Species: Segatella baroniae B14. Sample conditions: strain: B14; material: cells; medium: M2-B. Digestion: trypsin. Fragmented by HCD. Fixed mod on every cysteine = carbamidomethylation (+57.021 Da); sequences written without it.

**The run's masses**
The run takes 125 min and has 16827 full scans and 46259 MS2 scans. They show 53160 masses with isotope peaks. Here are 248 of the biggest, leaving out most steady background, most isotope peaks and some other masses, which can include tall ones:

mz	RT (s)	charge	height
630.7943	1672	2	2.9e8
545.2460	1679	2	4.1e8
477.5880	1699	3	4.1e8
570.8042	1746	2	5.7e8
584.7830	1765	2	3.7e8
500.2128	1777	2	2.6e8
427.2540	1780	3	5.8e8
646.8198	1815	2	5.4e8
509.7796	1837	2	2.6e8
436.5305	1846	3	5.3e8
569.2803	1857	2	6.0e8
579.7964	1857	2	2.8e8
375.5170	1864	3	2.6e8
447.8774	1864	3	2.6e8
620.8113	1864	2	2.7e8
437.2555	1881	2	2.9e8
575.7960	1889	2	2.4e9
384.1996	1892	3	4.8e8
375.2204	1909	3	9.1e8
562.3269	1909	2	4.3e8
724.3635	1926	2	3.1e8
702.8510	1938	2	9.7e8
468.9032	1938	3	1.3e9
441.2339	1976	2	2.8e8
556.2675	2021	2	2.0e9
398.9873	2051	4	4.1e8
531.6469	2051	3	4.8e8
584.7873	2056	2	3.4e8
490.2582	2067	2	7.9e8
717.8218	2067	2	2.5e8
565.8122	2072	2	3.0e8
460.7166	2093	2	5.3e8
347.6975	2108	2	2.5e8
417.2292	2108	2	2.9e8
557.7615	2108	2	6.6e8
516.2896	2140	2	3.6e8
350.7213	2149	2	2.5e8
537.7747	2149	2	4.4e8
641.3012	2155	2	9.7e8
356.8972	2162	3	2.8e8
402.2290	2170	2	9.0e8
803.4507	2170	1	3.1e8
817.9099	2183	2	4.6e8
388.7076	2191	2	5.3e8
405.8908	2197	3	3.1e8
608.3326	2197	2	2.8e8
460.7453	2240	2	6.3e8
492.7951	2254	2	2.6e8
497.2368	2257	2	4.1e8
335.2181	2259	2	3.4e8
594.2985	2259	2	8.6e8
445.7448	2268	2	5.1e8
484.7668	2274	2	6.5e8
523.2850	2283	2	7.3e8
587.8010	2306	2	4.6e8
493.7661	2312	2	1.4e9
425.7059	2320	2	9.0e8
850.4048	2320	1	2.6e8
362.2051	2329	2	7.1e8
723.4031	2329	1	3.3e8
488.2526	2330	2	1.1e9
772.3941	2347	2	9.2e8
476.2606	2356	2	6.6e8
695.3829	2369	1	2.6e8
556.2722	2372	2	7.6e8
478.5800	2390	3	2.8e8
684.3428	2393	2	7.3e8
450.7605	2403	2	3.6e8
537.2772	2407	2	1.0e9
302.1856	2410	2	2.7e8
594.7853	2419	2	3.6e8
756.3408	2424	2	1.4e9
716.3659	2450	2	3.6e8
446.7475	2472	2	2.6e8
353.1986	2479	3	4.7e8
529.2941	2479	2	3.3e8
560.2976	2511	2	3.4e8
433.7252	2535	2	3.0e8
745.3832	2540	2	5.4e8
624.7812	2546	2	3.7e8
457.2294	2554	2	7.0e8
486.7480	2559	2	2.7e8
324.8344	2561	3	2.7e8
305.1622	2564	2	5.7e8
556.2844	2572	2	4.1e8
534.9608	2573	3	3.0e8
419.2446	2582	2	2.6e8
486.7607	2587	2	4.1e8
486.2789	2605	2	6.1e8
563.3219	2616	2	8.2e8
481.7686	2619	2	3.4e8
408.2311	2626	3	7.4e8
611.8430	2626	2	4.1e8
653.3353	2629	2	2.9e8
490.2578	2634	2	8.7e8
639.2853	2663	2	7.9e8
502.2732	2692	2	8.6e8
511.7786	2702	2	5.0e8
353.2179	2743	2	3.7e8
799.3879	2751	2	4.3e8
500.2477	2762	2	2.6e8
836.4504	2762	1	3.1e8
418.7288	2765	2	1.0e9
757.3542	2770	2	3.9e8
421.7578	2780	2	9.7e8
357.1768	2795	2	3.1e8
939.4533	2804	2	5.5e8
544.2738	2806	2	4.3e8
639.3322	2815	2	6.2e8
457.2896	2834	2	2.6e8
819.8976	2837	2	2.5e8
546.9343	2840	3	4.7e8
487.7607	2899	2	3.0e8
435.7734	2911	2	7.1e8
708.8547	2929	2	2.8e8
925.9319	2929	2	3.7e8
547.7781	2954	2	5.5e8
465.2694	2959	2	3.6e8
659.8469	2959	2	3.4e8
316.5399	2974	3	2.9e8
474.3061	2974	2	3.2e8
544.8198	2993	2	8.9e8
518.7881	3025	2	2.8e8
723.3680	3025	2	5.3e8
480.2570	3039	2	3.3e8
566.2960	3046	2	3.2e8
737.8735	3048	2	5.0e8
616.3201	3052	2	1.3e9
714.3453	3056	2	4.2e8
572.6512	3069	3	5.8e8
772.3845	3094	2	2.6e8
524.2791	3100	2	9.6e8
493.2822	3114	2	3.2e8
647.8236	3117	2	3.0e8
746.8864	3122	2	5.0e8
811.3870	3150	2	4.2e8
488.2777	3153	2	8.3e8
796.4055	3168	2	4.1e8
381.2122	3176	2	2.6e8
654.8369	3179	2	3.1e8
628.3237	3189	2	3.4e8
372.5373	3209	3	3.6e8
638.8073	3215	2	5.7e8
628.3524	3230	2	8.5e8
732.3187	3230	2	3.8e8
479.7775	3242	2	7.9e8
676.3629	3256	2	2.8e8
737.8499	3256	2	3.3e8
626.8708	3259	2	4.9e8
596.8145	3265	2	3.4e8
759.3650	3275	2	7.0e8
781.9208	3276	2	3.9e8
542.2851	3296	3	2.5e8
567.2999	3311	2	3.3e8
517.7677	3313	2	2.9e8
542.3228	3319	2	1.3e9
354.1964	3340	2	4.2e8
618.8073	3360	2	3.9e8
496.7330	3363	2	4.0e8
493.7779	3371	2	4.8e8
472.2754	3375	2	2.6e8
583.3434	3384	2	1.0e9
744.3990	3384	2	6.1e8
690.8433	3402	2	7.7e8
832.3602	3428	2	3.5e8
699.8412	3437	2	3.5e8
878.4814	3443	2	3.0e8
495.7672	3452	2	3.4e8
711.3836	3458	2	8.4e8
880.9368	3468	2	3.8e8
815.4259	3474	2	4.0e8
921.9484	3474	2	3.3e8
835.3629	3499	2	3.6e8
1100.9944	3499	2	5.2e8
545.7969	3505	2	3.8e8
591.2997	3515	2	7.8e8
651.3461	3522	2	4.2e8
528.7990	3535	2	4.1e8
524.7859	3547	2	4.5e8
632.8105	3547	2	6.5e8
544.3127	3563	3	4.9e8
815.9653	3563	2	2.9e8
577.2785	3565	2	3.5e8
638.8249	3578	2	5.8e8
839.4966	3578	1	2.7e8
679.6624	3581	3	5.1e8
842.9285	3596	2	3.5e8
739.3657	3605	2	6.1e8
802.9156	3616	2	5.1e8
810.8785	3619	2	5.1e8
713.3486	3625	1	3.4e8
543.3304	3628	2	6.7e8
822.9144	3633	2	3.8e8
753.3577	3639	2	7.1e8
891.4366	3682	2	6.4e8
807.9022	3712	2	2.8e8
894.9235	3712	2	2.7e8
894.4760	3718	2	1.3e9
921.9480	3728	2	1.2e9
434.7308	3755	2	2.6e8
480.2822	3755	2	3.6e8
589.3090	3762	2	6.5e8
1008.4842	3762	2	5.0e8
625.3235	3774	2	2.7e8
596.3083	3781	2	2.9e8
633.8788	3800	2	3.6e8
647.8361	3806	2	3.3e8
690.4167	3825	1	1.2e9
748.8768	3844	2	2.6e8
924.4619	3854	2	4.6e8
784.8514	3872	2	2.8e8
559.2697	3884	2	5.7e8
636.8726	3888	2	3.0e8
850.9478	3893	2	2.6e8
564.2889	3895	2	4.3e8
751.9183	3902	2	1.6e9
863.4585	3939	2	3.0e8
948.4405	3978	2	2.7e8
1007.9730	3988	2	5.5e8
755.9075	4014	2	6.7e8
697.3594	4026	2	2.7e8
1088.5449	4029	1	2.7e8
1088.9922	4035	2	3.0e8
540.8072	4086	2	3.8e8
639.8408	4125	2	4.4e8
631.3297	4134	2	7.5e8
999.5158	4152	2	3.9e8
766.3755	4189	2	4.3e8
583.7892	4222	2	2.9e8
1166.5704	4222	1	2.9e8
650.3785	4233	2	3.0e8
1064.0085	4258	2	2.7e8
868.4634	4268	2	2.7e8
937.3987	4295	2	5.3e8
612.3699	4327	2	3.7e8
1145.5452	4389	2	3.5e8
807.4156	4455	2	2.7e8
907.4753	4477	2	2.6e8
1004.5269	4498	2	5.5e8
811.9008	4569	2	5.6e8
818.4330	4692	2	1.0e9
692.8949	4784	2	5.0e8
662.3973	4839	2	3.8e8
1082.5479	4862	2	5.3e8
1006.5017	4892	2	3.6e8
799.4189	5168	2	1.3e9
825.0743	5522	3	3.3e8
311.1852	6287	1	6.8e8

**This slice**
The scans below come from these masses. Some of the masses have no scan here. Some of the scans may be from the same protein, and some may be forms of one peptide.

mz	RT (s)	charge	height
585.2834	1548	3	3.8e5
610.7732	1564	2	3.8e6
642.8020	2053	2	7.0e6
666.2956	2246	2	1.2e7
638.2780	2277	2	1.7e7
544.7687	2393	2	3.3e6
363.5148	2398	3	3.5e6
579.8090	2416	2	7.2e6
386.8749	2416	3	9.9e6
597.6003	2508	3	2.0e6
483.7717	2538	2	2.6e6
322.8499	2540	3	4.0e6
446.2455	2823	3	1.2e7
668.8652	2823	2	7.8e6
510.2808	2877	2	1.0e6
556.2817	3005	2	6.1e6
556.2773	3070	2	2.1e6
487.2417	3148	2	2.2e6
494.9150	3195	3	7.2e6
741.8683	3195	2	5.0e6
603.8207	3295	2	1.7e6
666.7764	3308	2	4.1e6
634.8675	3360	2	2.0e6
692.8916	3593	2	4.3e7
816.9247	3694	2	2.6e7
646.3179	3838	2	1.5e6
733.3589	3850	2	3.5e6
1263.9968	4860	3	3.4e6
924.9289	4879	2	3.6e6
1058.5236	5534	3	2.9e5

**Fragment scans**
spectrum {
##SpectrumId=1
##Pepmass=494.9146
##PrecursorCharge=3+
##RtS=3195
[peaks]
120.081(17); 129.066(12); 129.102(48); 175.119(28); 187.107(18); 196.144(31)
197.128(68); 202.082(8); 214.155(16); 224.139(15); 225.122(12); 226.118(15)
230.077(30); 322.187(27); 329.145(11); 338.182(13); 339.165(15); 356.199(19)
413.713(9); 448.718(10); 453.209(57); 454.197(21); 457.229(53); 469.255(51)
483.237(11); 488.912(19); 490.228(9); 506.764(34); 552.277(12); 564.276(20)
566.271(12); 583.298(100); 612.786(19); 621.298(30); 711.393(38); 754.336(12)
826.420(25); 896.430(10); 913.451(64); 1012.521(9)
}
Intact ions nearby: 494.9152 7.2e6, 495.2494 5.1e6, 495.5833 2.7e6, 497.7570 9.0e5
First choice: QLNDVSDKNFFR
Match confidence: confident
Peak annotations:
m/z 583.298: y4
m/z 913.451: y7
m/z 453.209: b4-H2O
m/z 457.229: y7++
m/z 469.255: y3
m/z 711.393: y5
m/z 506.764: y8++
m/z 621.298: y10++
m/z 230.077: internal ND
m/z 175.119: y1
m/z 322.187: y2
m/z 826.420: y6
m/z 454.197: b4-NH3
m/z 564.276: y9++
m/z 488.912: parent-H2O+++
m/z 612.786: y10-NH3++
m/z 187.107: internal VS
m/z 120.081: imm. F
m/z 214.155: a2
m/z 224.139: b2-H2O
m/z 339.165: b3-NH3
m/z 338.182: b3-H2O
m/z 566.271: y4-NH3
m/z 225.122: b2-NH3
m/z 754.336: b7-H2O
m/z 552.277: b5-H2O
m/z 329.145: internal NDV
m/z 448.718: y7-NH3++
m/z 896.430: y7-NH3
m/z 1012.521: y8
m/z 413.713: y6++
m/z 202.082: internal ND-CO

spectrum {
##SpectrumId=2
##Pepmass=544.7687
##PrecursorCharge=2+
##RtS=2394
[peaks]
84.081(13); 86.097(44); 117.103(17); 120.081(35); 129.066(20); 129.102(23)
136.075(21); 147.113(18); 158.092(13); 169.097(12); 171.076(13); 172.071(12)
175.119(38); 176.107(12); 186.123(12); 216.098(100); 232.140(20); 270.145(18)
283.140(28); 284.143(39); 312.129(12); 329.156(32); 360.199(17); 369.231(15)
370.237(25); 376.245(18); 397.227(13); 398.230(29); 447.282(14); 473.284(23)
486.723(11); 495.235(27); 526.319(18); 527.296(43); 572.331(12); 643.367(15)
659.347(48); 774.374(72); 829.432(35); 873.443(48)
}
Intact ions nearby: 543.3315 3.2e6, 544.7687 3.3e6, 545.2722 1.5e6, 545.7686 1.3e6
First choice: VCGEAHFLR
Match confidence: confident
Peak annotations:
m/z 86.097: imm. L/I
m/z 175.119: y1
m/z 829.432: y7
m/z 120.081: imm. F
m/z 495.235: y8++
m/z 643.367: y5
m/z 158.092: y1-NH3
m/z 572.331: y4
m/z 486.723: y8-NH3++

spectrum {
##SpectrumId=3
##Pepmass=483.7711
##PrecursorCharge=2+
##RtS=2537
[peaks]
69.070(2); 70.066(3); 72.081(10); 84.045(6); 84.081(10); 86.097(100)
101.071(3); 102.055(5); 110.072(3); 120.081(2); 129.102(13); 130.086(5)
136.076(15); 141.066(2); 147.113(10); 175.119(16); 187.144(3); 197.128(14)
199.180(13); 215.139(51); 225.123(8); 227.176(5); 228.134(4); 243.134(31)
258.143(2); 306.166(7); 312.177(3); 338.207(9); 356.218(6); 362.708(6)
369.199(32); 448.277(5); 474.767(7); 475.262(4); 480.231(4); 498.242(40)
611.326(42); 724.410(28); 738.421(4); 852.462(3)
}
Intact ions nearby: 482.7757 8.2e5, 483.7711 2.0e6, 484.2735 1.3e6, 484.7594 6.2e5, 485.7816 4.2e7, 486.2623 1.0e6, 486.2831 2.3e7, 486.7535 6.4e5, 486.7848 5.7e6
First choice: ELLLEGHR
Match confidence: confident
Peak annotations:
m/z 86.097: imm. L/I
m/z 215.139: a2
m/z 611.326: y5
m/z 498.242: y4
m/z 369.199: y3
m/z 243.134: b2
m/z 724.410: y6
m/z 175.119: y1
m/z 199.180: internal LL-CO
m/z 338.207: b3-H2O
m/z 225.123: b2-H2O
m/z 306.166: y5++
m/z 474.767: parent-H2O++
m/z 356.218: b3
m/z 84.045: imm. E-H2O
m/z 362.708: y6++
m/z 227.176: internal LL
m/z 102.055: a1
m/z 475.262: parent-NH3++
m/z 480.231: y4-H2O
m/z 312.177: y2
m/z 110.072: imm. H

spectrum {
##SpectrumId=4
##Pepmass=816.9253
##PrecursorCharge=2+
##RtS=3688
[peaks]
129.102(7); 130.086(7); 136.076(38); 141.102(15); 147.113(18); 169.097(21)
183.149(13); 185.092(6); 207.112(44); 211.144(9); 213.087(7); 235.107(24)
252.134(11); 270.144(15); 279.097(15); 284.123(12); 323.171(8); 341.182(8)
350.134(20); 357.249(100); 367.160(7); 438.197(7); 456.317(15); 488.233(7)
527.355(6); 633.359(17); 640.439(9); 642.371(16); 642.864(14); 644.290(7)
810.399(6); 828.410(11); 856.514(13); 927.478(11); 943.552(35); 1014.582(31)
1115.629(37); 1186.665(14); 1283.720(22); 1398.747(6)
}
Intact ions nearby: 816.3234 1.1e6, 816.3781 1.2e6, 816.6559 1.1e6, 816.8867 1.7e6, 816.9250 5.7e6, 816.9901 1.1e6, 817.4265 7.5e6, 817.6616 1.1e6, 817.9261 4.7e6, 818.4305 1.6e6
First choice: AYDPATASTDLAVPIK
Match confidence: confident
Peak annotations:
m/z 357.249: y3
m/z 207.112: a2
m/z 136.076: imm. Y
m/z 1115.629: y11
m/z 943.552: y9
m/z 1014.582: y10
m/z 235.107: b2
m/z 1283.720: y13
m/z 169.097: internal PA
m/z 350.134: b3
m/z 147.113: y1
m/z 633.359: y13-H2O++
m/z 456.317: y4
m/z 279.097: internal YD
m/z 270.144: internal PAT
m/z 141.102: internal PA-CO
m/z 1186.665: y12
m/z 856.514: y8
m/z 183.149: internal PI-CO
m/z 284.123: internal DPA
m/z 252.134: internal PAT-H2O
m/z 640.439: y6
m/z 211.144: internal PI
m/z 341.182: internal PATA
m/z 213.087: internal DP
m/z 130.086: y1-NH3
m/z 129.102: y1-H2O
m/z 185.092: internal DP-CO
m/z 1398.747: y14
m/z 527.355: y5

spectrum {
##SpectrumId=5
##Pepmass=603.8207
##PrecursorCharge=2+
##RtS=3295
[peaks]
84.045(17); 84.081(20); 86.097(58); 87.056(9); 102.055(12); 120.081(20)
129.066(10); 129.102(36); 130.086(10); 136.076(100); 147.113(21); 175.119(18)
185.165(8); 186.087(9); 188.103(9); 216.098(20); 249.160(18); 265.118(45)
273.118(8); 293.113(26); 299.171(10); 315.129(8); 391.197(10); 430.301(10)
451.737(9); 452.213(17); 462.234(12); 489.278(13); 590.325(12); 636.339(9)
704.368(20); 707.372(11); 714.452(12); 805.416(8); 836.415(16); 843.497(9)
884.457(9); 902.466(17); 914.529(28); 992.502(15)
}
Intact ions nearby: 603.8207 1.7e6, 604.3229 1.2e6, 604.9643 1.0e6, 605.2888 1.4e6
First choice: YEAEGNIGILK
Match confidence: confident
Peak annotations:
m/z 136.076: imm. Y
m/z 86.097: imm. L/I
m/z 265.118: a2
m/z 129.102: y1-H2O
m/z 914.529: y9
m/z 293.113: b2
m/z 147.113: y1
m/z 84.081: imm. K-NH3
m/z 84.045: imm. E-H2O
m/z 714.452: y7
m/z 102.055: imm. E
m/z 130.086: y1-NH3
m/z 430.301: y4
m/z 87.056: imm. N
m/z 843.497: y8

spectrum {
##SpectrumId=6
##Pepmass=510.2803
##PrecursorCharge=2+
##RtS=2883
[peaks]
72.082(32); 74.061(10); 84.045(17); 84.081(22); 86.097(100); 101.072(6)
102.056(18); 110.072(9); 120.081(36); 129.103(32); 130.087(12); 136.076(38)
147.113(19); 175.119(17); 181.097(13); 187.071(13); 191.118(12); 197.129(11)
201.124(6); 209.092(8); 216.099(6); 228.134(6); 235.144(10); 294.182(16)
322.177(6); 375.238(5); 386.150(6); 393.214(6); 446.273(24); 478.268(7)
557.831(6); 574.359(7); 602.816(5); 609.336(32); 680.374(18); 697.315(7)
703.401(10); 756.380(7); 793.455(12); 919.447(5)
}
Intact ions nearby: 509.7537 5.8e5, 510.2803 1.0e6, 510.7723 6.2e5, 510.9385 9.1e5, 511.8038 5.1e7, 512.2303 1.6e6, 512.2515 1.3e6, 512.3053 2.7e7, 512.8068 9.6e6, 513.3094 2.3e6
First choice: EPLAYATVR
Match confidence: confident
Peak annotations:
m/z 86.097: imm. L/I
m/z 136.076: imm. Y
m/z 609.336: y5
m/z 72.082: imm. V
m/z 446.273: y4
m/z 680.374: y6
m/z 102.056: a1
m/z 84.045: imm. E-H2O
m/z 175.119: y1
m/z 793.455: y7
m/z 74.061: imm. T
m/z 209.092: b2-H2O
m/z 201.124: internal TV
m/z 322.177: b3-H2O
m/z 393.214: b4-H2O
m/z 375.238: y3

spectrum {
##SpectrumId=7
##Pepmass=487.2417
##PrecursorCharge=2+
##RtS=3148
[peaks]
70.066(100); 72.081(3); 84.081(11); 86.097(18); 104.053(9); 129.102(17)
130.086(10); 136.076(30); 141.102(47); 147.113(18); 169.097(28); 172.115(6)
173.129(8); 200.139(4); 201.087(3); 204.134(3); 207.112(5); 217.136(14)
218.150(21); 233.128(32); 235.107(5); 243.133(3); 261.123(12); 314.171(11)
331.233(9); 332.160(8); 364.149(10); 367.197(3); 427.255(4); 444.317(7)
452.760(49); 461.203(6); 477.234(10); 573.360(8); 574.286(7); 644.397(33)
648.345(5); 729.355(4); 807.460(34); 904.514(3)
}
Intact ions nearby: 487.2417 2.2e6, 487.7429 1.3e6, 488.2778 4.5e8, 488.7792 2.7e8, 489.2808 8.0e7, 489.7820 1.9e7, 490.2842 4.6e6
First choice: MLTNFYGK
Match confidence: likely
Peak annotations:
m/z 136.076: imm. Y
m/z 147.113: y1
m/z 86.097: imm. L/I
m/z 129.102: y1-H2O
m/z 217.136: a2
m/z 84.081: imm. K-NH3
m/z 130.086: y1-NH3
m/z 104.053: imm. M
m/z 729.355: y6
m/z 204.134: y2
m/z 367.197: y3

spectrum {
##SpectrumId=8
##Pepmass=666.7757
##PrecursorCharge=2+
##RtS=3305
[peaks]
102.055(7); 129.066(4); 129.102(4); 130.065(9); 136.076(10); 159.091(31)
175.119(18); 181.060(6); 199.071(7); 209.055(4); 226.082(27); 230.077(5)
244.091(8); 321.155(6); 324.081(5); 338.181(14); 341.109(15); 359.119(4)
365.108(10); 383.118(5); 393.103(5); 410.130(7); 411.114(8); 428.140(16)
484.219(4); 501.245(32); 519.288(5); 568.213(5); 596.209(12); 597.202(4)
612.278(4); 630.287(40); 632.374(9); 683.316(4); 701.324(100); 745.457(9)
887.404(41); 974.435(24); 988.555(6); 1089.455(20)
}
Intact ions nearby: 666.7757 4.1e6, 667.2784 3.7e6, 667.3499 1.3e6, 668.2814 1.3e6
First choice: ENDSWAEYYR
Match confidence: confident
Peak annotations:
m/z 701.324: y5
m/z 887.404: y6
m/z 630.287: y4
m/z 501.245: y3
m/z 159.091: imm. W
m/z 226.082: b2-H2O
m/z 974.435: y7
m/z 1089.455: y8
m/z 175.119: y1
m/z 428.140: b4-H2O
m/z 341.109: b3-H2O
m/z 338.181: y2
m/z 136.076: imm. Y
m/z 244.091: b2
m/z 102.055: a1
m/z 321.155: y2-NH3
m/z 230.077: internal ND
m/z 484.219: y3-NH3
m/z 359.119: b3
m/z 612.278: y4-H2O
m/z 683.316: y5-H2O

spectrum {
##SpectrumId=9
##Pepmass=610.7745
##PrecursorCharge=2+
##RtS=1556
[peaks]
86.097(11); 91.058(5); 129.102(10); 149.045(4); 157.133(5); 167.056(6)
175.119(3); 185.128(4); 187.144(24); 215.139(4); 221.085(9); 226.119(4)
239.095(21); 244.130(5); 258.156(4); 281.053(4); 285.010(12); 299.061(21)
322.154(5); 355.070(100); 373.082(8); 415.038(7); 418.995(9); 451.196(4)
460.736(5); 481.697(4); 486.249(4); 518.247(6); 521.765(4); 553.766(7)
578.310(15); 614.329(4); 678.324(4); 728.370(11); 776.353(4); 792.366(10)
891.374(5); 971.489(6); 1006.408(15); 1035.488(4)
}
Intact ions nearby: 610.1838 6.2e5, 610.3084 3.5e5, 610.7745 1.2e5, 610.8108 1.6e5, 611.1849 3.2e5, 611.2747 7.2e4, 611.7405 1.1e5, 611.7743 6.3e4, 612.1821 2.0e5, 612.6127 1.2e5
First choice: TLDDNTEEQR
Match confidence: probable
Peak annotations:
m/z 187.144: a2
m/z 1006.408: y8
m/z 86.097: imm. L/I
m/z 891.374: y7
m/z 215.139: b2
m/z 776.353: y6
m/z 175.119: y1

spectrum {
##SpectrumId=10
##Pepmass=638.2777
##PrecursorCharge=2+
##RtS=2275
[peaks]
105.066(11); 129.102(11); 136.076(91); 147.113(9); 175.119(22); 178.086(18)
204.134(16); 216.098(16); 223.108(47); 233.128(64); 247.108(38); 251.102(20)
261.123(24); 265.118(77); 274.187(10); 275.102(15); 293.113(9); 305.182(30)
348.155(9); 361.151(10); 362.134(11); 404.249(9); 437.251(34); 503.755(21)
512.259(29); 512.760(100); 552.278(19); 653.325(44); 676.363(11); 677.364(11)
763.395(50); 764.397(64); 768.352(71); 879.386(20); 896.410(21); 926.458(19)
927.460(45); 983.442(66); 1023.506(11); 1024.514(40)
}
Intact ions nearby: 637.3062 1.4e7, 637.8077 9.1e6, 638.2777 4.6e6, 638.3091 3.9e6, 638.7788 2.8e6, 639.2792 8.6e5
First choice: EYSQDTDYVR
Match confidence: confident
Peak annotations:
m/z 136.076: imm. Y
m/z 265.118: a2
m/z 768.352: y6
m/z 983.442: y8
m/z 653.325: y5
m/z 437.251: y3
m/z 175.119: y1
m/z 896.410: y7
m/z 879.386: y7-NH3
m/z 552.278: y4
m/z 216.098: internal SQ
m/z 275.102: b2-H2O
m/z 362.134: b3-H2O
m/z 274.187: y2
m/z 293.113: b2
Likely co-fragmented peptide: YSPYSNSAVTGK/2 at m/z 637.31, with y1 147.113, y2 204.134, b2 251.102, y3 305.182, b3 348.155, y4 404.249, y7 676.363, y8 763.395, y9 926.458, y10 1023.506

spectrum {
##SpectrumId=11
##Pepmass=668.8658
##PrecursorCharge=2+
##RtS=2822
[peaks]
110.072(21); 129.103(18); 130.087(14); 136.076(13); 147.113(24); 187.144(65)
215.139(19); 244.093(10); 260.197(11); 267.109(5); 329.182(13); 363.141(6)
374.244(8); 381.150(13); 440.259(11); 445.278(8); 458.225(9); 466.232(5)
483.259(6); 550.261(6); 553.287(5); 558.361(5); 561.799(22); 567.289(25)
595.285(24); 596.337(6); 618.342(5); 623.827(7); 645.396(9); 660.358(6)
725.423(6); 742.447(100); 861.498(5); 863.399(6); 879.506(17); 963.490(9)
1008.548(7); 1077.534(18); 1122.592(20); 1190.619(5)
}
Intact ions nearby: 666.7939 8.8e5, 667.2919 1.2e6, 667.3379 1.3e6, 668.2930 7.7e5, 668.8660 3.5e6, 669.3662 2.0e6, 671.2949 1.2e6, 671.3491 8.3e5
First choice: TINEHPSLANLK
Match confidence: confident
Peak annotations:
m/z 742.447: y7
m/z 187.144: a2
m/z 567.289: a5
m/z 595.285: b5
m/z 147.113: y1
m/z 561.799: y10++
m/z 110.072: imm. H
m/z 1122.592: y10
m/z 215.139: b2
m/z 1077.534: b10
m/z 129.103: y1-H2O
m/z 879.506: y8
m/z 130.087: y1-NH3
m/z 381.150: internal NEH
m/z 329.182: b3
m/z 260.197: y2
m/z 440.259: y8++
m/z 244.093: internal NE
m/z 963.490: b9
m/z 458.225: b4
m/z 645.396: y6
m/z 374.244: y3
m/z 445.278: y4
m/z 1008.548: y9
m/z 483.259: internal PSLAN
m/z 660.358: parent-NH3++
m/z 363.141: internal NEH-H2O
m/z 725.423: y7-NH3
m/z 596.337: internal PSLANL
m/z 861.498: y8-H2O
m/z 558.361: y5
m/z 1190.619: b11
m/z 553.287: y10-NH3++
m/z 267.109: internal EH
m/z 618.342: y11++

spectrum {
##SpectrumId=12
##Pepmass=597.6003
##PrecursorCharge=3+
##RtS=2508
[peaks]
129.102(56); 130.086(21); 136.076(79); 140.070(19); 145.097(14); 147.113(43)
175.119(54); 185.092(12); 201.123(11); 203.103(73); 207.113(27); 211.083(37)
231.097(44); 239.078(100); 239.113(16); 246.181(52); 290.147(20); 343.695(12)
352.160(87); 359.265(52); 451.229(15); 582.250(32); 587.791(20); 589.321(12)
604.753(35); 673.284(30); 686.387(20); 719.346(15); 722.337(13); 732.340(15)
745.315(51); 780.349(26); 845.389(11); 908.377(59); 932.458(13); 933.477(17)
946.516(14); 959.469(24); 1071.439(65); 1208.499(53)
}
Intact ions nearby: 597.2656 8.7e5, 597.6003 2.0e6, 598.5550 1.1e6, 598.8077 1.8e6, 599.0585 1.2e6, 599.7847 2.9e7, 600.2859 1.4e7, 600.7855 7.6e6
First choice: TEITHHYYYYEDR with an M+1 precursor
Match confidence: confident
Peak annotations:
m/z 136.076: imm. Y
m/z 203.103: a2
m/z 1071.439: y7
m/z 908.377: y6
m/z 175.119: y1
m/z 1208.499: y8
m/z 745.315: y5
m/z 231.097: b2
m/z 604.753: y8++
m/z 582.250: y4
m/z 673.284: y9++
m/z 780.349: y11++
m/z 290.147: y2
m/z 239.113: internal TH
m/z 719.346: b6

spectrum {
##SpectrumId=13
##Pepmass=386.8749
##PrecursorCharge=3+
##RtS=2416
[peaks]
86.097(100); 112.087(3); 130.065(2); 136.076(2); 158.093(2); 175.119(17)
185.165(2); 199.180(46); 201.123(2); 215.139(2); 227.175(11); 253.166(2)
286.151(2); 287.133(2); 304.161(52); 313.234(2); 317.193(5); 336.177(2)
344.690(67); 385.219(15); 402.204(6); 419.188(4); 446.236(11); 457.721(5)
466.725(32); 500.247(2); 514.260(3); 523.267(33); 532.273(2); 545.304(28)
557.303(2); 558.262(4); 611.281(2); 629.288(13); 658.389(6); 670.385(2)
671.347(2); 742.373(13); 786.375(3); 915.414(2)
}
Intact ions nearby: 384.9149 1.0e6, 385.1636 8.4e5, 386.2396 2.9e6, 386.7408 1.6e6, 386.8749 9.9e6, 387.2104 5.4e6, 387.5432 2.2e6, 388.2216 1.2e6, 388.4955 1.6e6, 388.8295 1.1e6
First choice: LIEDIRDER
Match confidence: confident
Peak annotations:
m/z 86.097: imm. L/I
m/z 344.690: y5++
m/z 304.161: y2
m/z 199.180: a2
m/z 523.267: y8++
m/z 466.725: y7++
m/z 175.119: y1
m/z 385.219: internal DIR
m/z 227.175: b2
m/z 402.204: y6++
m/z 457.721: y7-H2O++
m/z 558.262: y4-NH3
m/z 419.188: y3
m/z 514.260: y8-H2O++
m/z 112.087: imm. R-NH3
m/z 786.375: y6-NH3
m/z 336.177: y5-NH3++
m/z 158.093: y1-NH3
m/z 286.151: y2-H2O
m/z 915.414: y7-NH3
m/z 287.133: y2-NH3
m/z 500.247: internal DIRD
m/z 671.347: y5-NH3
Likely co-fragmented peptide: LLVEAAR/2 at m/z 386.24, with y3 317.193, y4 446.236, y5 545.304, y6 658.389

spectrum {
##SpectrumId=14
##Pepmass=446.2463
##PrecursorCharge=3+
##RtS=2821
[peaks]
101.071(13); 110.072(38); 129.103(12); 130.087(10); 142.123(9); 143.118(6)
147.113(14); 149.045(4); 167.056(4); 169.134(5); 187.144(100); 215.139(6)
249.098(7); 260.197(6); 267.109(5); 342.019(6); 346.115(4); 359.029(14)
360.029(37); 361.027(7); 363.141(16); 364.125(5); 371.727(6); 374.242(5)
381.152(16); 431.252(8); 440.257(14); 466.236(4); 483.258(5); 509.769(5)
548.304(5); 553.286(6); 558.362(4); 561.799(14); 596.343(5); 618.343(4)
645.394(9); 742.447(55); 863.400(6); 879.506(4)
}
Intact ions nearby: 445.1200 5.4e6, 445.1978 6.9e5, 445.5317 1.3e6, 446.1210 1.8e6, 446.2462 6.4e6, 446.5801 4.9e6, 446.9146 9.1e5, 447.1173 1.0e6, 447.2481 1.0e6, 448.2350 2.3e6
The same neutral mass as scan 11, at another charge and at about the same time. Shared peaks include scan 11's y3, y5, y6, y7, y8, y8++, y10++ and y11++.
First choice: TINEHPSLANLK
Match confidence: confident
Peak annotations:
m/z 187.144: a2
m/z 742.447: y7
m/z 110.072: imm. H
m/z 381.152: internal NEH
m/z 363.141: internal NEH-H2O
m/z 147.113: y1
m/z 561.799: y10++
m/z 440.257: y8++
m/z 129.103: y1-H2O
m/z 130.087: y1-NH3
m/z 645.394: y6
m/z 431.252: y8-H2O++
m/z 249.098: internal EH-H2O
m/z 371.727: y7++
m/z 260.197: y2
m/z 553.286: y10-NH3++
m/z 215.139: b2
m/z 483.258: internal PSLAN
m/z 596.343: internal PSLANL
m/z 267.109: internal EH
m/z 374.242: y3
m/z 558.362: y5
m/z 879.506: y8
m/z 618.343: y11++

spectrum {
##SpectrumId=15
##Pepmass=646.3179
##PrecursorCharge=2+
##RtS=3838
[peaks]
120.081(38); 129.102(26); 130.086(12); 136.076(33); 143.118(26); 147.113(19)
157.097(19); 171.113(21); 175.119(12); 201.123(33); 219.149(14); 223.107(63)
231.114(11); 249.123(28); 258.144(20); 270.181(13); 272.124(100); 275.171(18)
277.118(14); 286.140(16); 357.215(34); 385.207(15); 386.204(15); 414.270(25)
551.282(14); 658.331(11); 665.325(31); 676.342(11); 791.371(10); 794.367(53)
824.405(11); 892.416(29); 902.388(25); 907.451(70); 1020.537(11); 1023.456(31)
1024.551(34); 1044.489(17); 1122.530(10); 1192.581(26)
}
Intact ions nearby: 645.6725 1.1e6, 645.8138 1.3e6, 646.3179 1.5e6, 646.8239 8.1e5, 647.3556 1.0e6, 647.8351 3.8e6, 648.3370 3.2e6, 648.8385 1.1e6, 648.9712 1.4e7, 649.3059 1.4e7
First choice: VFGYYTWQAR with an M+1 precursor
Match confidence: likely
Peak annotations:
m/z 120.081: imm. F
m/z 136.076: imm. Y
m/z 1044.489: y8
m/z 219.149: a2
m/z 175.119: y1
m/z 824.405: y6

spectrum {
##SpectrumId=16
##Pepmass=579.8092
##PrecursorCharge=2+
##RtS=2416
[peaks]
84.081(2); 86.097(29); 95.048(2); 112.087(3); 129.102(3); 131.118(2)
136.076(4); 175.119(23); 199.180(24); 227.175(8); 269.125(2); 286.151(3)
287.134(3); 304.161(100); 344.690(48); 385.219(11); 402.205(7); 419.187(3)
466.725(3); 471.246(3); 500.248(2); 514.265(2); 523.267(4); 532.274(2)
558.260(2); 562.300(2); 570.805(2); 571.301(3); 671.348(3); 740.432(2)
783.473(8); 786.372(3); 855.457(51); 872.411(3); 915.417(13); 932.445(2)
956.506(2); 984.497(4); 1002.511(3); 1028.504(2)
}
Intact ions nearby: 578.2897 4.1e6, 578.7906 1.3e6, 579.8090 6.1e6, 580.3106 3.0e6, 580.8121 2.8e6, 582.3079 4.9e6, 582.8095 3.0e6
Same neutral mass as scan 13, at another charge and at about the same time. The peaks in common include that scan's b2, y1, y2, y3, y5++, y6++, y7++ and y8++.
First choice: LIEDIRDER
Match confidence: confident
Peak annotations:
m/z 304.161: y2
m/z 855.457: b7
m/z 344.690: y5++
m/z 86.097: imm. L/I
m/z 199.180: a2
m/z 175.119: y1
m/z 915.417: y7-NH3
m/z 385.219: internal DIR
m/z 227.175: b2
m/z 402.205: y6++
m/z 523.267: y8++
m/z 984.497: b8
m/z 466.725: y7++
m/z 286.151: y2-H2O
m/z 786.372: y6-NH3
m/z 287.134: y2-NH3
m/z 112.087: imm. R-NH3
m/z 671.348: y5-NH3
m/z 419.187: y3
m/z 471.246: b4
m/z 571.301: parent-NH3++
m/z 1028.504: y8-NH3
m/z 956.506: a8
m/z 932.445: y7
m/z 570.805: parent-H2O++
m/z 740.432: b6
m/z 500.248: internal DIRD
m/z 558.260: y4-NH3
m/z 514.265: y8-H2O++

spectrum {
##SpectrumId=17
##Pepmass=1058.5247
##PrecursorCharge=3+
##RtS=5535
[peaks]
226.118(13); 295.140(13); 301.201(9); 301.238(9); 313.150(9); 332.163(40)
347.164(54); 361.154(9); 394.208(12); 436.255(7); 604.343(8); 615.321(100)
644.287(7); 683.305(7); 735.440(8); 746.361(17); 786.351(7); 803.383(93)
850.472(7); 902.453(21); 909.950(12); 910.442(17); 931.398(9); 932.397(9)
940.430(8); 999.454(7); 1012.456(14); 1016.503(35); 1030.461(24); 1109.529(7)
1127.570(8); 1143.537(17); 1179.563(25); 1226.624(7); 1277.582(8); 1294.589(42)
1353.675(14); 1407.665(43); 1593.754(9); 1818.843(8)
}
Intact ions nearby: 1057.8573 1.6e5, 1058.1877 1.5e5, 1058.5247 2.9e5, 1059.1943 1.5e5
First choice: LSADDWGWVLPLPQSVIDYNVGMPQNTR with an M+2 precursor
Match confidence: probable
Peak annotations:
m/z 615.321: y5
m/z 803.383: y7
m/z 1407.665: y12
m/z 1294.589: y11
m/z 1016.503: y9
m/z 1179.563: y10
m/z 1030.461: b9
m/z 902.453: y8
m/z 1143.537: b10
m/z 746.361: y6
m/z 1012.456: b9-H2O
m/z 1353.675: b12
m/z 226.118: internal PQ
m/z 295.140: internal PQS-H2O
m/z 909.950: y16++
m/z 932.397: b8 13C
m/z 1593.754: y14
m/z 931.398: b8
m/z 313.150: internal PQS
m/z 1277.582: y11-NH3
m/z 999.454: y9-NH3
m/z 436.255: internal PLPQ
m/z 786.351: y7-NH3

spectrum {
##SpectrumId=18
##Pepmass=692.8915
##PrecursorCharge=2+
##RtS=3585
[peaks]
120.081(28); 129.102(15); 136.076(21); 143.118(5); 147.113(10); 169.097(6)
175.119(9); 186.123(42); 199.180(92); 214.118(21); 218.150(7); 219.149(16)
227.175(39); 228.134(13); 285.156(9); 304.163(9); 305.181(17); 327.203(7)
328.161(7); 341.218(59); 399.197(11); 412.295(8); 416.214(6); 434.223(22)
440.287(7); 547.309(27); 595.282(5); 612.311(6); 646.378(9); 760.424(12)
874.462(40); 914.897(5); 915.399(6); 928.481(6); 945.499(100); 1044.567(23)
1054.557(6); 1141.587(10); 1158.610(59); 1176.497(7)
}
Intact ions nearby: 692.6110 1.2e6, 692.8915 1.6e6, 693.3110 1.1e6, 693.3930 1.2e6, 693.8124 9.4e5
First choice: LINVANNVIESAK
Match confidence: confident
Peak annotations:
m/z 945.499: y9
m/z 199.180: a2
m/z 1158.610: y11
m/z 341.218: b3
m/z 186.123: internal NV-CO
m/z 874.462: y8
m/z 227.175: b2
m/z 547.309: y5
m/z 1044.567: y10
m/z 434.223: y4
m/z 214.118: internal NV
m/z 305.181: y3
m/z 129.102: y1-H2O
m/z 228.134: internal IN
m/z 760.424: y7
m/z 399.197: internal NVAN
m/z 1141.587: y11-NH3
m/z 147.113: y1
m/z 646.378: y6
m/z 285.156: internal NVA
m/z 412.295: a4
m/z 327.203: internal INV
m/z 218.150: y2
m/z 328.161: internal NNV
m/z 440.287: b4
m/z 416.214: y4-H2O
m/z 928.481: y9-NH3

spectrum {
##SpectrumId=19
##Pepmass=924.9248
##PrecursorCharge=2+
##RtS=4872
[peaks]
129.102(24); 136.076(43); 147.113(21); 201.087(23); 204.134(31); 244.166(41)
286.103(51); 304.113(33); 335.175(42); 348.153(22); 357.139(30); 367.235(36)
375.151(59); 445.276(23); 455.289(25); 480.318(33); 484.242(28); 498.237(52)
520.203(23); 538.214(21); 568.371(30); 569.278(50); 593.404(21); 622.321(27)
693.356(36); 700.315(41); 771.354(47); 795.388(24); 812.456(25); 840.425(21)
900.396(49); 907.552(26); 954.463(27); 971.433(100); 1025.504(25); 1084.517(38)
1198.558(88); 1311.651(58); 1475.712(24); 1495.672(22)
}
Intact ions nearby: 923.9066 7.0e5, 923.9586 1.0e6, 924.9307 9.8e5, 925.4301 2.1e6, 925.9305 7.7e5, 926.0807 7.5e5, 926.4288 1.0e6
First choice: SSEAYLNLAEAMAYMGK
Match confidence: confident
Peak annotations:
m/z 971.433: y9
m/z 1198.558: y11
m/z 375.151: b4
m/z 1311.651: y12
m/z 498.237: y4
m/z 286.103: b3-H2O
m/z 569.278: y5
m/z 900.396: y8
m/z 771.354: y7
m/z 136.076: imm. Y
m/z 335.175: y3
m/z 700.315: y6
m/z 1084.517: y10
m/z 304.113: b3
m/z 204.134: y2
m/z 357.139: b4-H2O
m/z 129.102: y1-H2O
m/z 201.087: internal EA
m/z 520.203: b5-H2O
m/z 147.113: y1
m/z 538.214: b5

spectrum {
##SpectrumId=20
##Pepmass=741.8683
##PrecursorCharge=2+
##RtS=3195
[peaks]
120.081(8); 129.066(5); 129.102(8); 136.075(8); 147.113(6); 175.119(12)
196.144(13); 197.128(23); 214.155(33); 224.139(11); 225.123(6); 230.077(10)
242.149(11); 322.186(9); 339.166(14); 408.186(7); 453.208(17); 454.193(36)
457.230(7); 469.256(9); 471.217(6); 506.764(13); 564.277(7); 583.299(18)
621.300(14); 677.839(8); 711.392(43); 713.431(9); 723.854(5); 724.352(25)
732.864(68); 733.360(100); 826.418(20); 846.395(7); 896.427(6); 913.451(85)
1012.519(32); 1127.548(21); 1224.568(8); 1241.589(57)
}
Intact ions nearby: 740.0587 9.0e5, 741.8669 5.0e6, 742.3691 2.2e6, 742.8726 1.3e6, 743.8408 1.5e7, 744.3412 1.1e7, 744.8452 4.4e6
Same neutral mass as scan 1, in a different charge state and at about the same time. Shared peaks include that scan's y5, y6, y7, y7++, y8, y8++, y9++ and y10++.
First choice: QLNDVSDKNFFR
Match confidence: confident
Peak annotations:
m/z 733.360: parent-NH3++
m/z 913.451: y7
m/z 732.864: parent-H2O++
m/z 1241.589: y10
m/z 711.392: y5
m/z 454.193: b4-NH3
m/z 214.155: a2
m/z 1012.519: y8
m/z 1127.548: y9
m/z 826.418: y6
m/z 583.299: y4
m/z 453.208: b4-H2O
m/z 621.300: y10++
m/z 339.166: b3-NH3
m/z 506.764: y8++
m/z 175.119: y1
m/z 224.139: b2-H2O
m/z 242.149: b2
m/z 230.077: internal ND
m/z 469.256: y3
m/z 322.186: y2
m/z 1224.568: y10-NH3
m/z 120.081: imm. F
m/z 677.839: y11++
m/z 457.230: y7++
m/z 564.277: y9++
m/z 896.427: y7-NH3
m/z 225.123: b2-NH3
m/z 471.217: b4

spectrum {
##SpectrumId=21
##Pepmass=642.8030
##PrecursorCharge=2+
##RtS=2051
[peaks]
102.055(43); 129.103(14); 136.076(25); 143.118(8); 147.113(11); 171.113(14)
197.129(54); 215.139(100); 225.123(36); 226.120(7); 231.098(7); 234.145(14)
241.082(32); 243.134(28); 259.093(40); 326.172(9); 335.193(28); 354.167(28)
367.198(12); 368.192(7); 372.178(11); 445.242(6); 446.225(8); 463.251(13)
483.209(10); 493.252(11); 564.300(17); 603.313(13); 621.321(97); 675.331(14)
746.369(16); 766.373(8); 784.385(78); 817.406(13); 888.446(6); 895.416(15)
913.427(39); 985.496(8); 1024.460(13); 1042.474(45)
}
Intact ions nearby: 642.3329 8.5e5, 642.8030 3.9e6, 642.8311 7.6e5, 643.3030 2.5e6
First choice: ELEEYGTQTSK
Match confidence: confident
Peak annotations:
m/z 215.139: a2
m/z 621.321: y6
m/z 784.385: y7
m/z 1042.474: y9
m/z 102.055: a1
m/z 259.093: internal EE
m/z 913.427: y8
m/z 225.123: b2-H2O
m/z 241.082: internal EE-H2O
m/z 354.167: b3-H2O
m/z 335.193: y3
m/z 243.134: b2
m/z 136.076: imm. Y
m/z 564.300: y5
m/z 895.416: y8-H2O
m/z 129.103: y1-H2O
m/z 234.145: y2
m/z 463.251: y4
m/z 603.313: y6-H2O
m/z 1024.460: y9-H2O
m/z 147.113: y1
m/z 372.178: b3
m/z 483.209: b4-H2O
m/z 446.225: y4-NH3
m/z 766.373: y7-H2O
m/z 231.098: internal EE-CO
m/z 445.242: y4-H2O

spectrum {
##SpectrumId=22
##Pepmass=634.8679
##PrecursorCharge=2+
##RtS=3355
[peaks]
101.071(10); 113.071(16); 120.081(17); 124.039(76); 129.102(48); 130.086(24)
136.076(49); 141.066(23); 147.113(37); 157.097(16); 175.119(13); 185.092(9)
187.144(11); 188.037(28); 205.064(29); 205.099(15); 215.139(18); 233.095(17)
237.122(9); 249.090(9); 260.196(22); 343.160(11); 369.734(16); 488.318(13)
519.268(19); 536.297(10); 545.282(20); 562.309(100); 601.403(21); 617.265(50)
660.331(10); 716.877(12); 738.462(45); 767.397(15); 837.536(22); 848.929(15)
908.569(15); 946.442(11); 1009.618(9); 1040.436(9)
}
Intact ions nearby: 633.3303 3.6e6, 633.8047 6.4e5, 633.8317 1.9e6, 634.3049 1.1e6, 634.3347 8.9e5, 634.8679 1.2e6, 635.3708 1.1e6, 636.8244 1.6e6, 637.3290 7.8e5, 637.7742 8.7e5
First choice: ASTTAVHLLLSR
Match confidence: confident
Peak annotations:
m/z 738.462: y6
m/z 141.066: b2-H2O
m/z 837.536: y7
m/z 601.403: y5
m/z 369.734: y6++
m/z 908.569: y8
m/z 488.318: y4
m/z 175.119: y1
m/z 343.160: b4-H2O
m/z 1009.618: y9

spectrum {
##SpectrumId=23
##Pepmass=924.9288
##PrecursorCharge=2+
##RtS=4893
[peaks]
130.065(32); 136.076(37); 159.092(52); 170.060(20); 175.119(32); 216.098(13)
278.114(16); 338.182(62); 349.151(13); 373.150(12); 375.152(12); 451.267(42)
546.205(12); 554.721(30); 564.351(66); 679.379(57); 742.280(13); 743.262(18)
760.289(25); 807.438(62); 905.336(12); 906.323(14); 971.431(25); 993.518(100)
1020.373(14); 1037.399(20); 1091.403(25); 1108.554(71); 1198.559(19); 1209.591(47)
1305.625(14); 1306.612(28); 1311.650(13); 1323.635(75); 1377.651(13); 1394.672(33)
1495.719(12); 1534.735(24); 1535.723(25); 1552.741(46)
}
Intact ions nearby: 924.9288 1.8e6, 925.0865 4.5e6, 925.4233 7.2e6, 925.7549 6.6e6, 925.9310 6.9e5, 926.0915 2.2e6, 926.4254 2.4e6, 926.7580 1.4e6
The same precursor as scan 19 and at about the same time. Shared peaks include that scan's b4, y9, y11 and y12.
First choice: SSEAYLNLAEAMAYMGK
Match confidence: probable
Peak annotations:
m/z 136.076: imm. Y
m/z 971.431: y9
m/z 1198.559: y11
m/z 1311.650: y12
m/z 375.152: b4
Likely co-fragmented peptide: WGENSDAYNALGTANTDWQDLIYR/3 at m/z 925.09, with y1 175.119, y2 338.182, b3 373.150, y3 451.267, y4 564.351, y5 679.379, b7 760.289, y6 807.438, y7 993.518, b9 1037.399, y9 1209.591, y10 1323.635, y11 1394.672, y12 1495.719, y13 1552.741

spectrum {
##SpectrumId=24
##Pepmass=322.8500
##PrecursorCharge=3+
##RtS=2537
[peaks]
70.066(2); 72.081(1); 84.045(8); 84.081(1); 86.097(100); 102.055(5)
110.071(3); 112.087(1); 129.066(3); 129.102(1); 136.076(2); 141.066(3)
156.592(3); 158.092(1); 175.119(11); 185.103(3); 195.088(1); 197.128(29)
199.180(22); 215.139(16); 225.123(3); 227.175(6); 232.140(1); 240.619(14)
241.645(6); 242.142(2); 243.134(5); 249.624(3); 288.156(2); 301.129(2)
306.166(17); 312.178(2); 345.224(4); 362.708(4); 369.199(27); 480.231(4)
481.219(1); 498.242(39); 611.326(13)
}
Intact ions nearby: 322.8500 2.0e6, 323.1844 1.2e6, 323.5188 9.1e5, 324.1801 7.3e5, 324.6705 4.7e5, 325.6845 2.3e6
The same neutral mass as scan 3, in a different charge state and at about the same time. Recurring here: that scan's b2, y1, y2, y3, y4, y5, y5++ and y6++.
First choice: ELLLEGHR
Match confidence: confident
Peak annotations:
m/z 86.097: imm. L/I
m/z 498.242: y4
m/z 369.199: y3
m/z 199.180: internal LL-CO
m/z 306.166: y5++
m/z 215.139: a2
m/z 240.619: y4-H2O++
m/z 611.326: y5
m/z 175.119: y1
m/z 84.045: imm. E-H2O
m/z 227.175: internal LL
m/z 243.134: b2
m/z 102.055: a1
m/z 480.231: y4-H2O
m/z 362.708: y6++
m/z 185.103: y3++
m/z 249.624: y4++
m/z 225.123: b2-H2O
m/z 110.071: imm. H
m/z 156.592: y2++
m/z 312.178: y2
m/z 242.142: y6+++
m/z 481.219: y4-NH3
m/z 112.087: imm. R-NH3
m/z 195.088: internal GH
m/z 158.092: y1-NH3

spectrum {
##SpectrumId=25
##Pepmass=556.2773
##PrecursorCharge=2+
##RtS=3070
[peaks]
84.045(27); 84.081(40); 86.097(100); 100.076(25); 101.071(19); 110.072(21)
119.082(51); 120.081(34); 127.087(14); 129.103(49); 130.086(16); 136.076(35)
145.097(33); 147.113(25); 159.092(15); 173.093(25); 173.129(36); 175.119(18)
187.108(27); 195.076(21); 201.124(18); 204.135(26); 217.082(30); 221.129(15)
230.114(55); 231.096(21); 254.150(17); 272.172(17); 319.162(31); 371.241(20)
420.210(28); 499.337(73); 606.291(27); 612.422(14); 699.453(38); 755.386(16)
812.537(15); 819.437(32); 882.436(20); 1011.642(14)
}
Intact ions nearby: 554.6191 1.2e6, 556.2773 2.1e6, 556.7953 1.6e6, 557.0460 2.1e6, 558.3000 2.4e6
First choice: TQYIWTN[Deamidated]GK
Match confidence: confident
Peak annotations:
m/z 86.097: imm. L/I
m/z 230.114: b2
m/z 129.103: y1-H2O
m/z 84.081: imm. K-NH3
m/z 136.076: imm. Y
m/z 319.162: y3
m/z 420.210: y4
m/z 187.108: y2-NH3
m/z 84.045: imm. Q-NH3
m/z 606.291: y5
m/z 204.135: y2
m/z 147.113: y1
m/z 882.436: y7
m/z 101.071: imm. Q
m/z 130.086: y1-NH3
m/z 159.092: imm. W

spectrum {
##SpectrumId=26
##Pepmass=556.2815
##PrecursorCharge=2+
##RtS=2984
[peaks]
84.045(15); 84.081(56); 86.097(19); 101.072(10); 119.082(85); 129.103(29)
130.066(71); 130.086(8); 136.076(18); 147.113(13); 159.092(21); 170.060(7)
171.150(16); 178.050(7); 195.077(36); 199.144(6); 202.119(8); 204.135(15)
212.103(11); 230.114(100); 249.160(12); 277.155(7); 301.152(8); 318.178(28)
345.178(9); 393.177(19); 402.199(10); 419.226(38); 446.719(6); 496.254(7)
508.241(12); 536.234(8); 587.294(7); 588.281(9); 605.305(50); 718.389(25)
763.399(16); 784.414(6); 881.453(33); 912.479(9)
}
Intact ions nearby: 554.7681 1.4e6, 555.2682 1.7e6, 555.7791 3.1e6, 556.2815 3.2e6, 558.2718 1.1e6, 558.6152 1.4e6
First choice: TQYIWTNGK with an M+1 precursor
Match confidence: confident
Peak annotations:
m/z 230.114: b2
m/z 84.081: imm. K-NH3
m/z 605.305: y5
m/z 419.226: y4
m/z 881.453: y7
m/z 129.103: y1-H2O
m/z 318.178: y3
m/z 718.389: y6
m/z 159.092: imm. W
m/z 86.097: imm. L/I
m/z 393.177: b3
m/z 136.076: imm. Y
m/z 204.135: y2
m/z 84.045: imm. Q-NH3
m/z 147.113: y1
m/z 249.160: internal YI-CO
m/z 212.103: b2-H2O
m/z 101.072: imm. Q
m/z 402.199: y4-NH3
m/z 588.281: y5-NH3
m/z 202.119: a2
m/z 130.086: y1-NH3
m/z 301.152: y3-NH3
m/z 587.294: y5-H2O
m/z 277.155: internal YI
m/z 496.254: y8-H2O++

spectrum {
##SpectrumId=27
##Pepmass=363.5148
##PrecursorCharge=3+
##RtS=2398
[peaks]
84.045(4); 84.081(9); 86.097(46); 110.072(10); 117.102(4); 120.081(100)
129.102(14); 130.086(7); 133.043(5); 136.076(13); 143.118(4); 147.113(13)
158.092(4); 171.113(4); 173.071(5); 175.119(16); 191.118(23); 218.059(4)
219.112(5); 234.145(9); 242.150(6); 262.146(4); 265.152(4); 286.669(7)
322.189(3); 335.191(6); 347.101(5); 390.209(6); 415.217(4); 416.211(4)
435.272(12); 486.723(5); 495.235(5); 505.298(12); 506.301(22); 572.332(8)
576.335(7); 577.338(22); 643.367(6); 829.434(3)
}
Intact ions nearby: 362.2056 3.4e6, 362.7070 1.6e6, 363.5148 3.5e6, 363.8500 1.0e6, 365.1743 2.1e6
The same neutral mass as scan 2, at another charge and at about the same time. Recurring here: scan 2's y1, y4, y5, y7 and y8++.
First choice: VCGEAHFLR
Match confidence: confident
Peak annotations:
m/z 120.081: imm. F
m/z 86.097: imm. L/I
m/z 175.119: y1
m/z 435.272: y3
m/z 110.072: imm. H
m/z 572.332: y4
m/z 286.669: y4++
m/z 643.367: y5
m/z 486.723: y8-NH3++
m/z 133.043: imm. C(cam)
m/z 347.101: internal CGE
m/z 495.235: y8++
m/z 415.217: y7++
m/z 218.059: internal CG
m/z 84.045: imm. E-H2O
m/z 158.092: y1-NH3
m/z 829.434: y7
m/z 322.189: y5++

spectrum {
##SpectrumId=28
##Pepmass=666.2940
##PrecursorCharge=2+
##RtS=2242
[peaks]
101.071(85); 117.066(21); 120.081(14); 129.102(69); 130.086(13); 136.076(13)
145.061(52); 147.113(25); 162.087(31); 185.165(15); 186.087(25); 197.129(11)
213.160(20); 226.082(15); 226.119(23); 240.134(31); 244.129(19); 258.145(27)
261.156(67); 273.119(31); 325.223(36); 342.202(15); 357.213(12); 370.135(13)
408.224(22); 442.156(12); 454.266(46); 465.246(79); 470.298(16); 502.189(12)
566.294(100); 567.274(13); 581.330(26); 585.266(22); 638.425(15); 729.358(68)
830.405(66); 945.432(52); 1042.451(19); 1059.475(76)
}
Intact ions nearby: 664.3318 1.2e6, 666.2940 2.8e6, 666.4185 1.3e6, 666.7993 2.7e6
First choice: SGQNDTYTGFNK
Match confidence: confident
Peak annotations:
m/z 566.294: y5
m/z 101.071: imm. Q
m/z 465.246: y4
m/z 1059.475: y9
m/z 129.102: y1-H2O
m/z 729.358: y6
m/z 261.156: y2
m/z 830.405: y7
m/z 145.061: b2
m/z 945.432: y8
m/z 273.119: b3
m/z 186.087: internal GQ
m/z 147.113: y1
m/z 585.266: y10-H2O++
m/z 408.224: y3
m/z 117.066: a2
m/z 244.129: y2-NH3
m/z 1042.451: y9-NH3
m/z 120.081: imm. F
m/z 130.086: y1-NH3
m/z 136.076: imm. Y
m/z 370.135: b4-NH3
m/z 502.189: b5

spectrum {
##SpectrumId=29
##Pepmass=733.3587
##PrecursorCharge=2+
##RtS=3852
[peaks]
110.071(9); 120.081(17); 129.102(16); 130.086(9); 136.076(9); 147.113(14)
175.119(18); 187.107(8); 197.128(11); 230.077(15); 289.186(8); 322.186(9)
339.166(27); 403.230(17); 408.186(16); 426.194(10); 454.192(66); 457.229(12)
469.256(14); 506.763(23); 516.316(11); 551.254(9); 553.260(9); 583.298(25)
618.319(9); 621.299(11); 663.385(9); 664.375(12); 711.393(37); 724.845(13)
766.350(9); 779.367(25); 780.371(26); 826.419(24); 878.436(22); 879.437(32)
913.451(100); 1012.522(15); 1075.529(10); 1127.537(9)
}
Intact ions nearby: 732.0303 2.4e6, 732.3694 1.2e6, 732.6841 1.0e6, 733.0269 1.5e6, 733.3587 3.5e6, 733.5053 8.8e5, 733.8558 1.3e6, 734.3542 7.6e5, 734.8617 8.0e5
Relative to scan 1, the neutral mass is about 17.02 Da lighter. Shared peaks include scan 1's y4, y5, y6, y7, y7++, y8, y8++ and y10++.
First choice: [Gln->pyro-Glu]-QLNDVSDKNFFR
Match confidence: confident
Peak annotations:
m/z 913.451: y7
m/z 454.192: b4
m/z 711.393: y5
m/z 339.166: b3
m/z 583.298: y4
m/z 826.419: y6
m/z 506.763: y8++
m/z 175.119: y1
m/z 120.081: imm. F
m/z 1012.522: y8
m/z 230.077: internal ND
m/z 469.256: y3
m/z 724.845: parent-NH3++
m/z 457.229: y7++
m/z 197.128: a2
m/z 621.299: y10++
m/z 426.194: a4
m/z 553.260: b5
m/z 322.186: y2
m/z 1127.537: y9
m/z 187.107: internal VS

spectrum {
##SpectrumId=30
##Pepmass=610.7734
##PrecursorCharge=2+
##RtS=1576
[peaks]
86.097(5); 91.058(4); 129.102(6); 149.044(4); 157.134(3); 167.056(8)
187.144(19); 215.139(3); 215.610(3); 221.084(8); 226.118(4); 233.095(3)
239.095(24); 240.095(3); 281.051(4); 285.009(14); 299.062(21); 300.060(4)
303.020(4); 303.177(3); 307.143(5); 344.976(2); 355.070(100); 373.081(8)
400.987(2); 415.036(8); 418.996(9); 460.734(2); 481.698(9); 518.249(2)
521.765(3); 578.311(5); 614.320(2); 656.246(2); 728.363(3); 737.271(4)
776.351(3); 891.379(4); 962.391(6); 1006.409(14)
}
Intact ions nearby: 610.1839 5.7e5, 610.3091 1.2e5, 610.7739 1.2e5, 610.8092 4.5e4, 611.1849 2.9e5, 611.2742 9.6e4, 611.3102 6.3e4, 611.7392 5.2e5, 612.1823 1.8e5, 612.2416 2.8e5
The same precursor as scan 9 and at about the same time. Recurring here: scan 9's b2, y6, y7 and y8.
First choice: TLDDNTEEQR
Match confidence: probable
Peak annotations:
m/z 187.144: a2
m/z 1006.409: y8
m/z 86.097: imm. L/I
m/z 891.379: y7
m/z 215.139: b2
m/z 776.351: y6
m/z 303.177: y2

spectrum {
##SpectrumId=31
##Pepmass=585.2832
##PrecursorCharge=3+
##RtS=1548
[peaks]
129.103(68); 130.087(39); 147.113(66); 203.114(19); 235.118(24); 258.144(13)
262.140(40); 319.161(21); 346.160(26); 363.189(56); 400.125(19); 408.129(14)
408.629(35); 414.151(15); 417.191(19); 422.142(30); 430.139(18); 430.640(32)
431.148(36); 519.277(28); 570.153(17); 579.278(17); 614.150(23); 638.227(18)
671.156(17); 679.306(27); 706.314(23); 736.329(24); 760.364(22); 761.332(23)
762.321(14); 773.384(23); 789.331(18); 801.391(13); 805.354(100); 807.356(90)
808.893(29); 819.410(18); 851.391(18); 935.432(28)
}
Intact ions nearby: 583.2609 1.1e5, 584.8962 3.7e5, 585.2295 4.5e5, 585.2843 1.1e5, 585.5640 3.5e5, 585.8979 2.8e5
First choice: HPANTNALKTEDGEEK
Match confidence: probable
Peak annotations:
m/z 129.103: y1-H2O
m/z 147.113: y1
m/z 130.087: y1-NH3
m/z 808.893: y15++
m/z 935.432: y8
m/z 235.118: b2
m/z 760.364: y14++
m/z 789.331: y7-H2O
m/z 819.410: b8
m/z 579.278: parent-H2O+++
m/z 258.144: y2-H2O

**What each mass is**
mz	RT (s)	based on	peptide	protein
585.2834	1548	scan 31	HPANTNALKTEDGEEK	RagB/SusD domain protein (D8E0Q2)
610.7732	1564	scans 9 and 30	TLDDNTEEQR	RagB/SusD domain protein (D8E0Q2)
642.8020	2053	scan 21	ELEEYGTQTSK	RagB/SusD domain protein (D8E0Q2)
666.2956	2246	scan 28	SGQNDTYTGFNK	RagB/SusD domain protein (D8E0Q2)
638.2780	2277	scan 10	EYSQDTDYVR	RagB/SusD domain protein (D8E0Q2)
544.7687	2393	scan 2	VCGEAHFLR	RagB/SusD domain protein (D8E0Q2)
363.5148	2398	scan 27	VCGEAHFLR	RagB/SusD domain protein (D8E0Q2)
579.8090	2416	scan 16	LIEDIRDER	RagB/SusD domain protein (D8E0Q2)
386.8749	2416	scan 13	LIEDIRDER	RagB/SusD domain protein (D8E0Q2)
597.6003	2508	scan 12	TEITHHYYYYEDR with an M+1 precursor	RagB/SusD domain protein (D8E0Q2)
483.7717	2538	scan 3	ELLLEGHR	RagB/SusD domain protein (D8E0Q2)
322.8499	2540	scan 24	ELLLEGHR	RagB/SusD domain protein (D8E0Q2)
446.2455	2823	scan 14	TINEHPSLANLK	RagB/SusD domain protein (D8E0Q2)
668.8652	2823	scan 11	TINEHPSLANLK	RagB/SusD domain protein (D8E0Q2)
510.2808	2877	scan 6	EPLAYATVR	TonB-dependent receptor domain protein (D8DTQ1)
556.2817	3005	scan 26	TQYIWTNGK with an M+1 precursor	RagB/SusD domain protein (D8E0Q2)
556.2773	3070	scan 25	TQYIWTN[Deamidated]GK	RagB/SusD domain protein (D8E0Q2)
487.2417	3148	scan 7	MLTNFYGK (uncertain)	RagB/SusD domain protein (D8E0Q2), if the peptide is right
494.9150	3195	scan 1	QLNDVSDKNFFR	RagB/SusD domain protein (D8E0Q2)
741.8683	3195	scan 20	QLNDVSDKNFFR	RagB/SusD domain protein (D8E0Q2)
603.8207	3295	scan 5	YEAEGNIGILK	TonB-dependent receptor domain protein (D8DTQ1)
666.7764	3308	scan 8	ENDSWAEYYR	RagB/SusD domain protein (D8E0Q2)
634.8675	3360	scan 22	ASTTAVHLLLSR	RagB/SusD domain protein (D8E0Q2)
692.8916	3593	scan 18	LINVANNVIESAK	RagB/SusD domain protein (D8E0Q2)
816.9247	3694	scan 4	AYDPATASTDLAVPIK	RagB/SusD domain protein (D8E0Q2)
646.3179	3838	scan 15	VFGYYTWQAR with an M+1 precursor (uncertain)	RagB/SusD domain protein (D8E0Q2), if the peptide is right
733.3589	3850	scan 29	[Gln->pyro-Glu]-QLNDVSDKNFFR	RagB/SusD domain protein (D8E0Q2)
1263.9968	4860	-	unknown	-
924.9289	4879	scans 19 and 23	SSEAYLNLAEAMAYMGK	RagB/SusD domain protein (D8E0Q2)
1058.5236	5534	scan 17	LSADDWGWVLPLPQSVIDYNVGMPQNTR with an M+2 precursor	RagB/SusD domain protein (D8E0Q2)

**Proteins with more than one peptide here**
- Scans 1, 2, 3, 4, 8, 9, 10, 11, 12, 13, 14, 16, 17, 18, 19, 20, 21, 22, 23, 24, 25, 26, 27, 28, 29, 30 and 31: 18 peptides of RagB/SusD domain protein (PBR_0102, D8E0Q2, Segatella baroniae). These scans cover residues 34-43, 114-158, 164-172, 186-201, 233-243, 246-257, 275-286, 340-348, 355-370, 390-418, 449-457, 460-467, 484-496 and 509-536 of its 546 residues. Scans 7 and 15 may belong here too.
- Scans 5 and 6: 2 peptides of TonB-dependent receptor domain protein (PBR_1479, D8DTQ1, Segatella baroniae). These scans cover residues 44-52 and 208-218 of its 789 residues.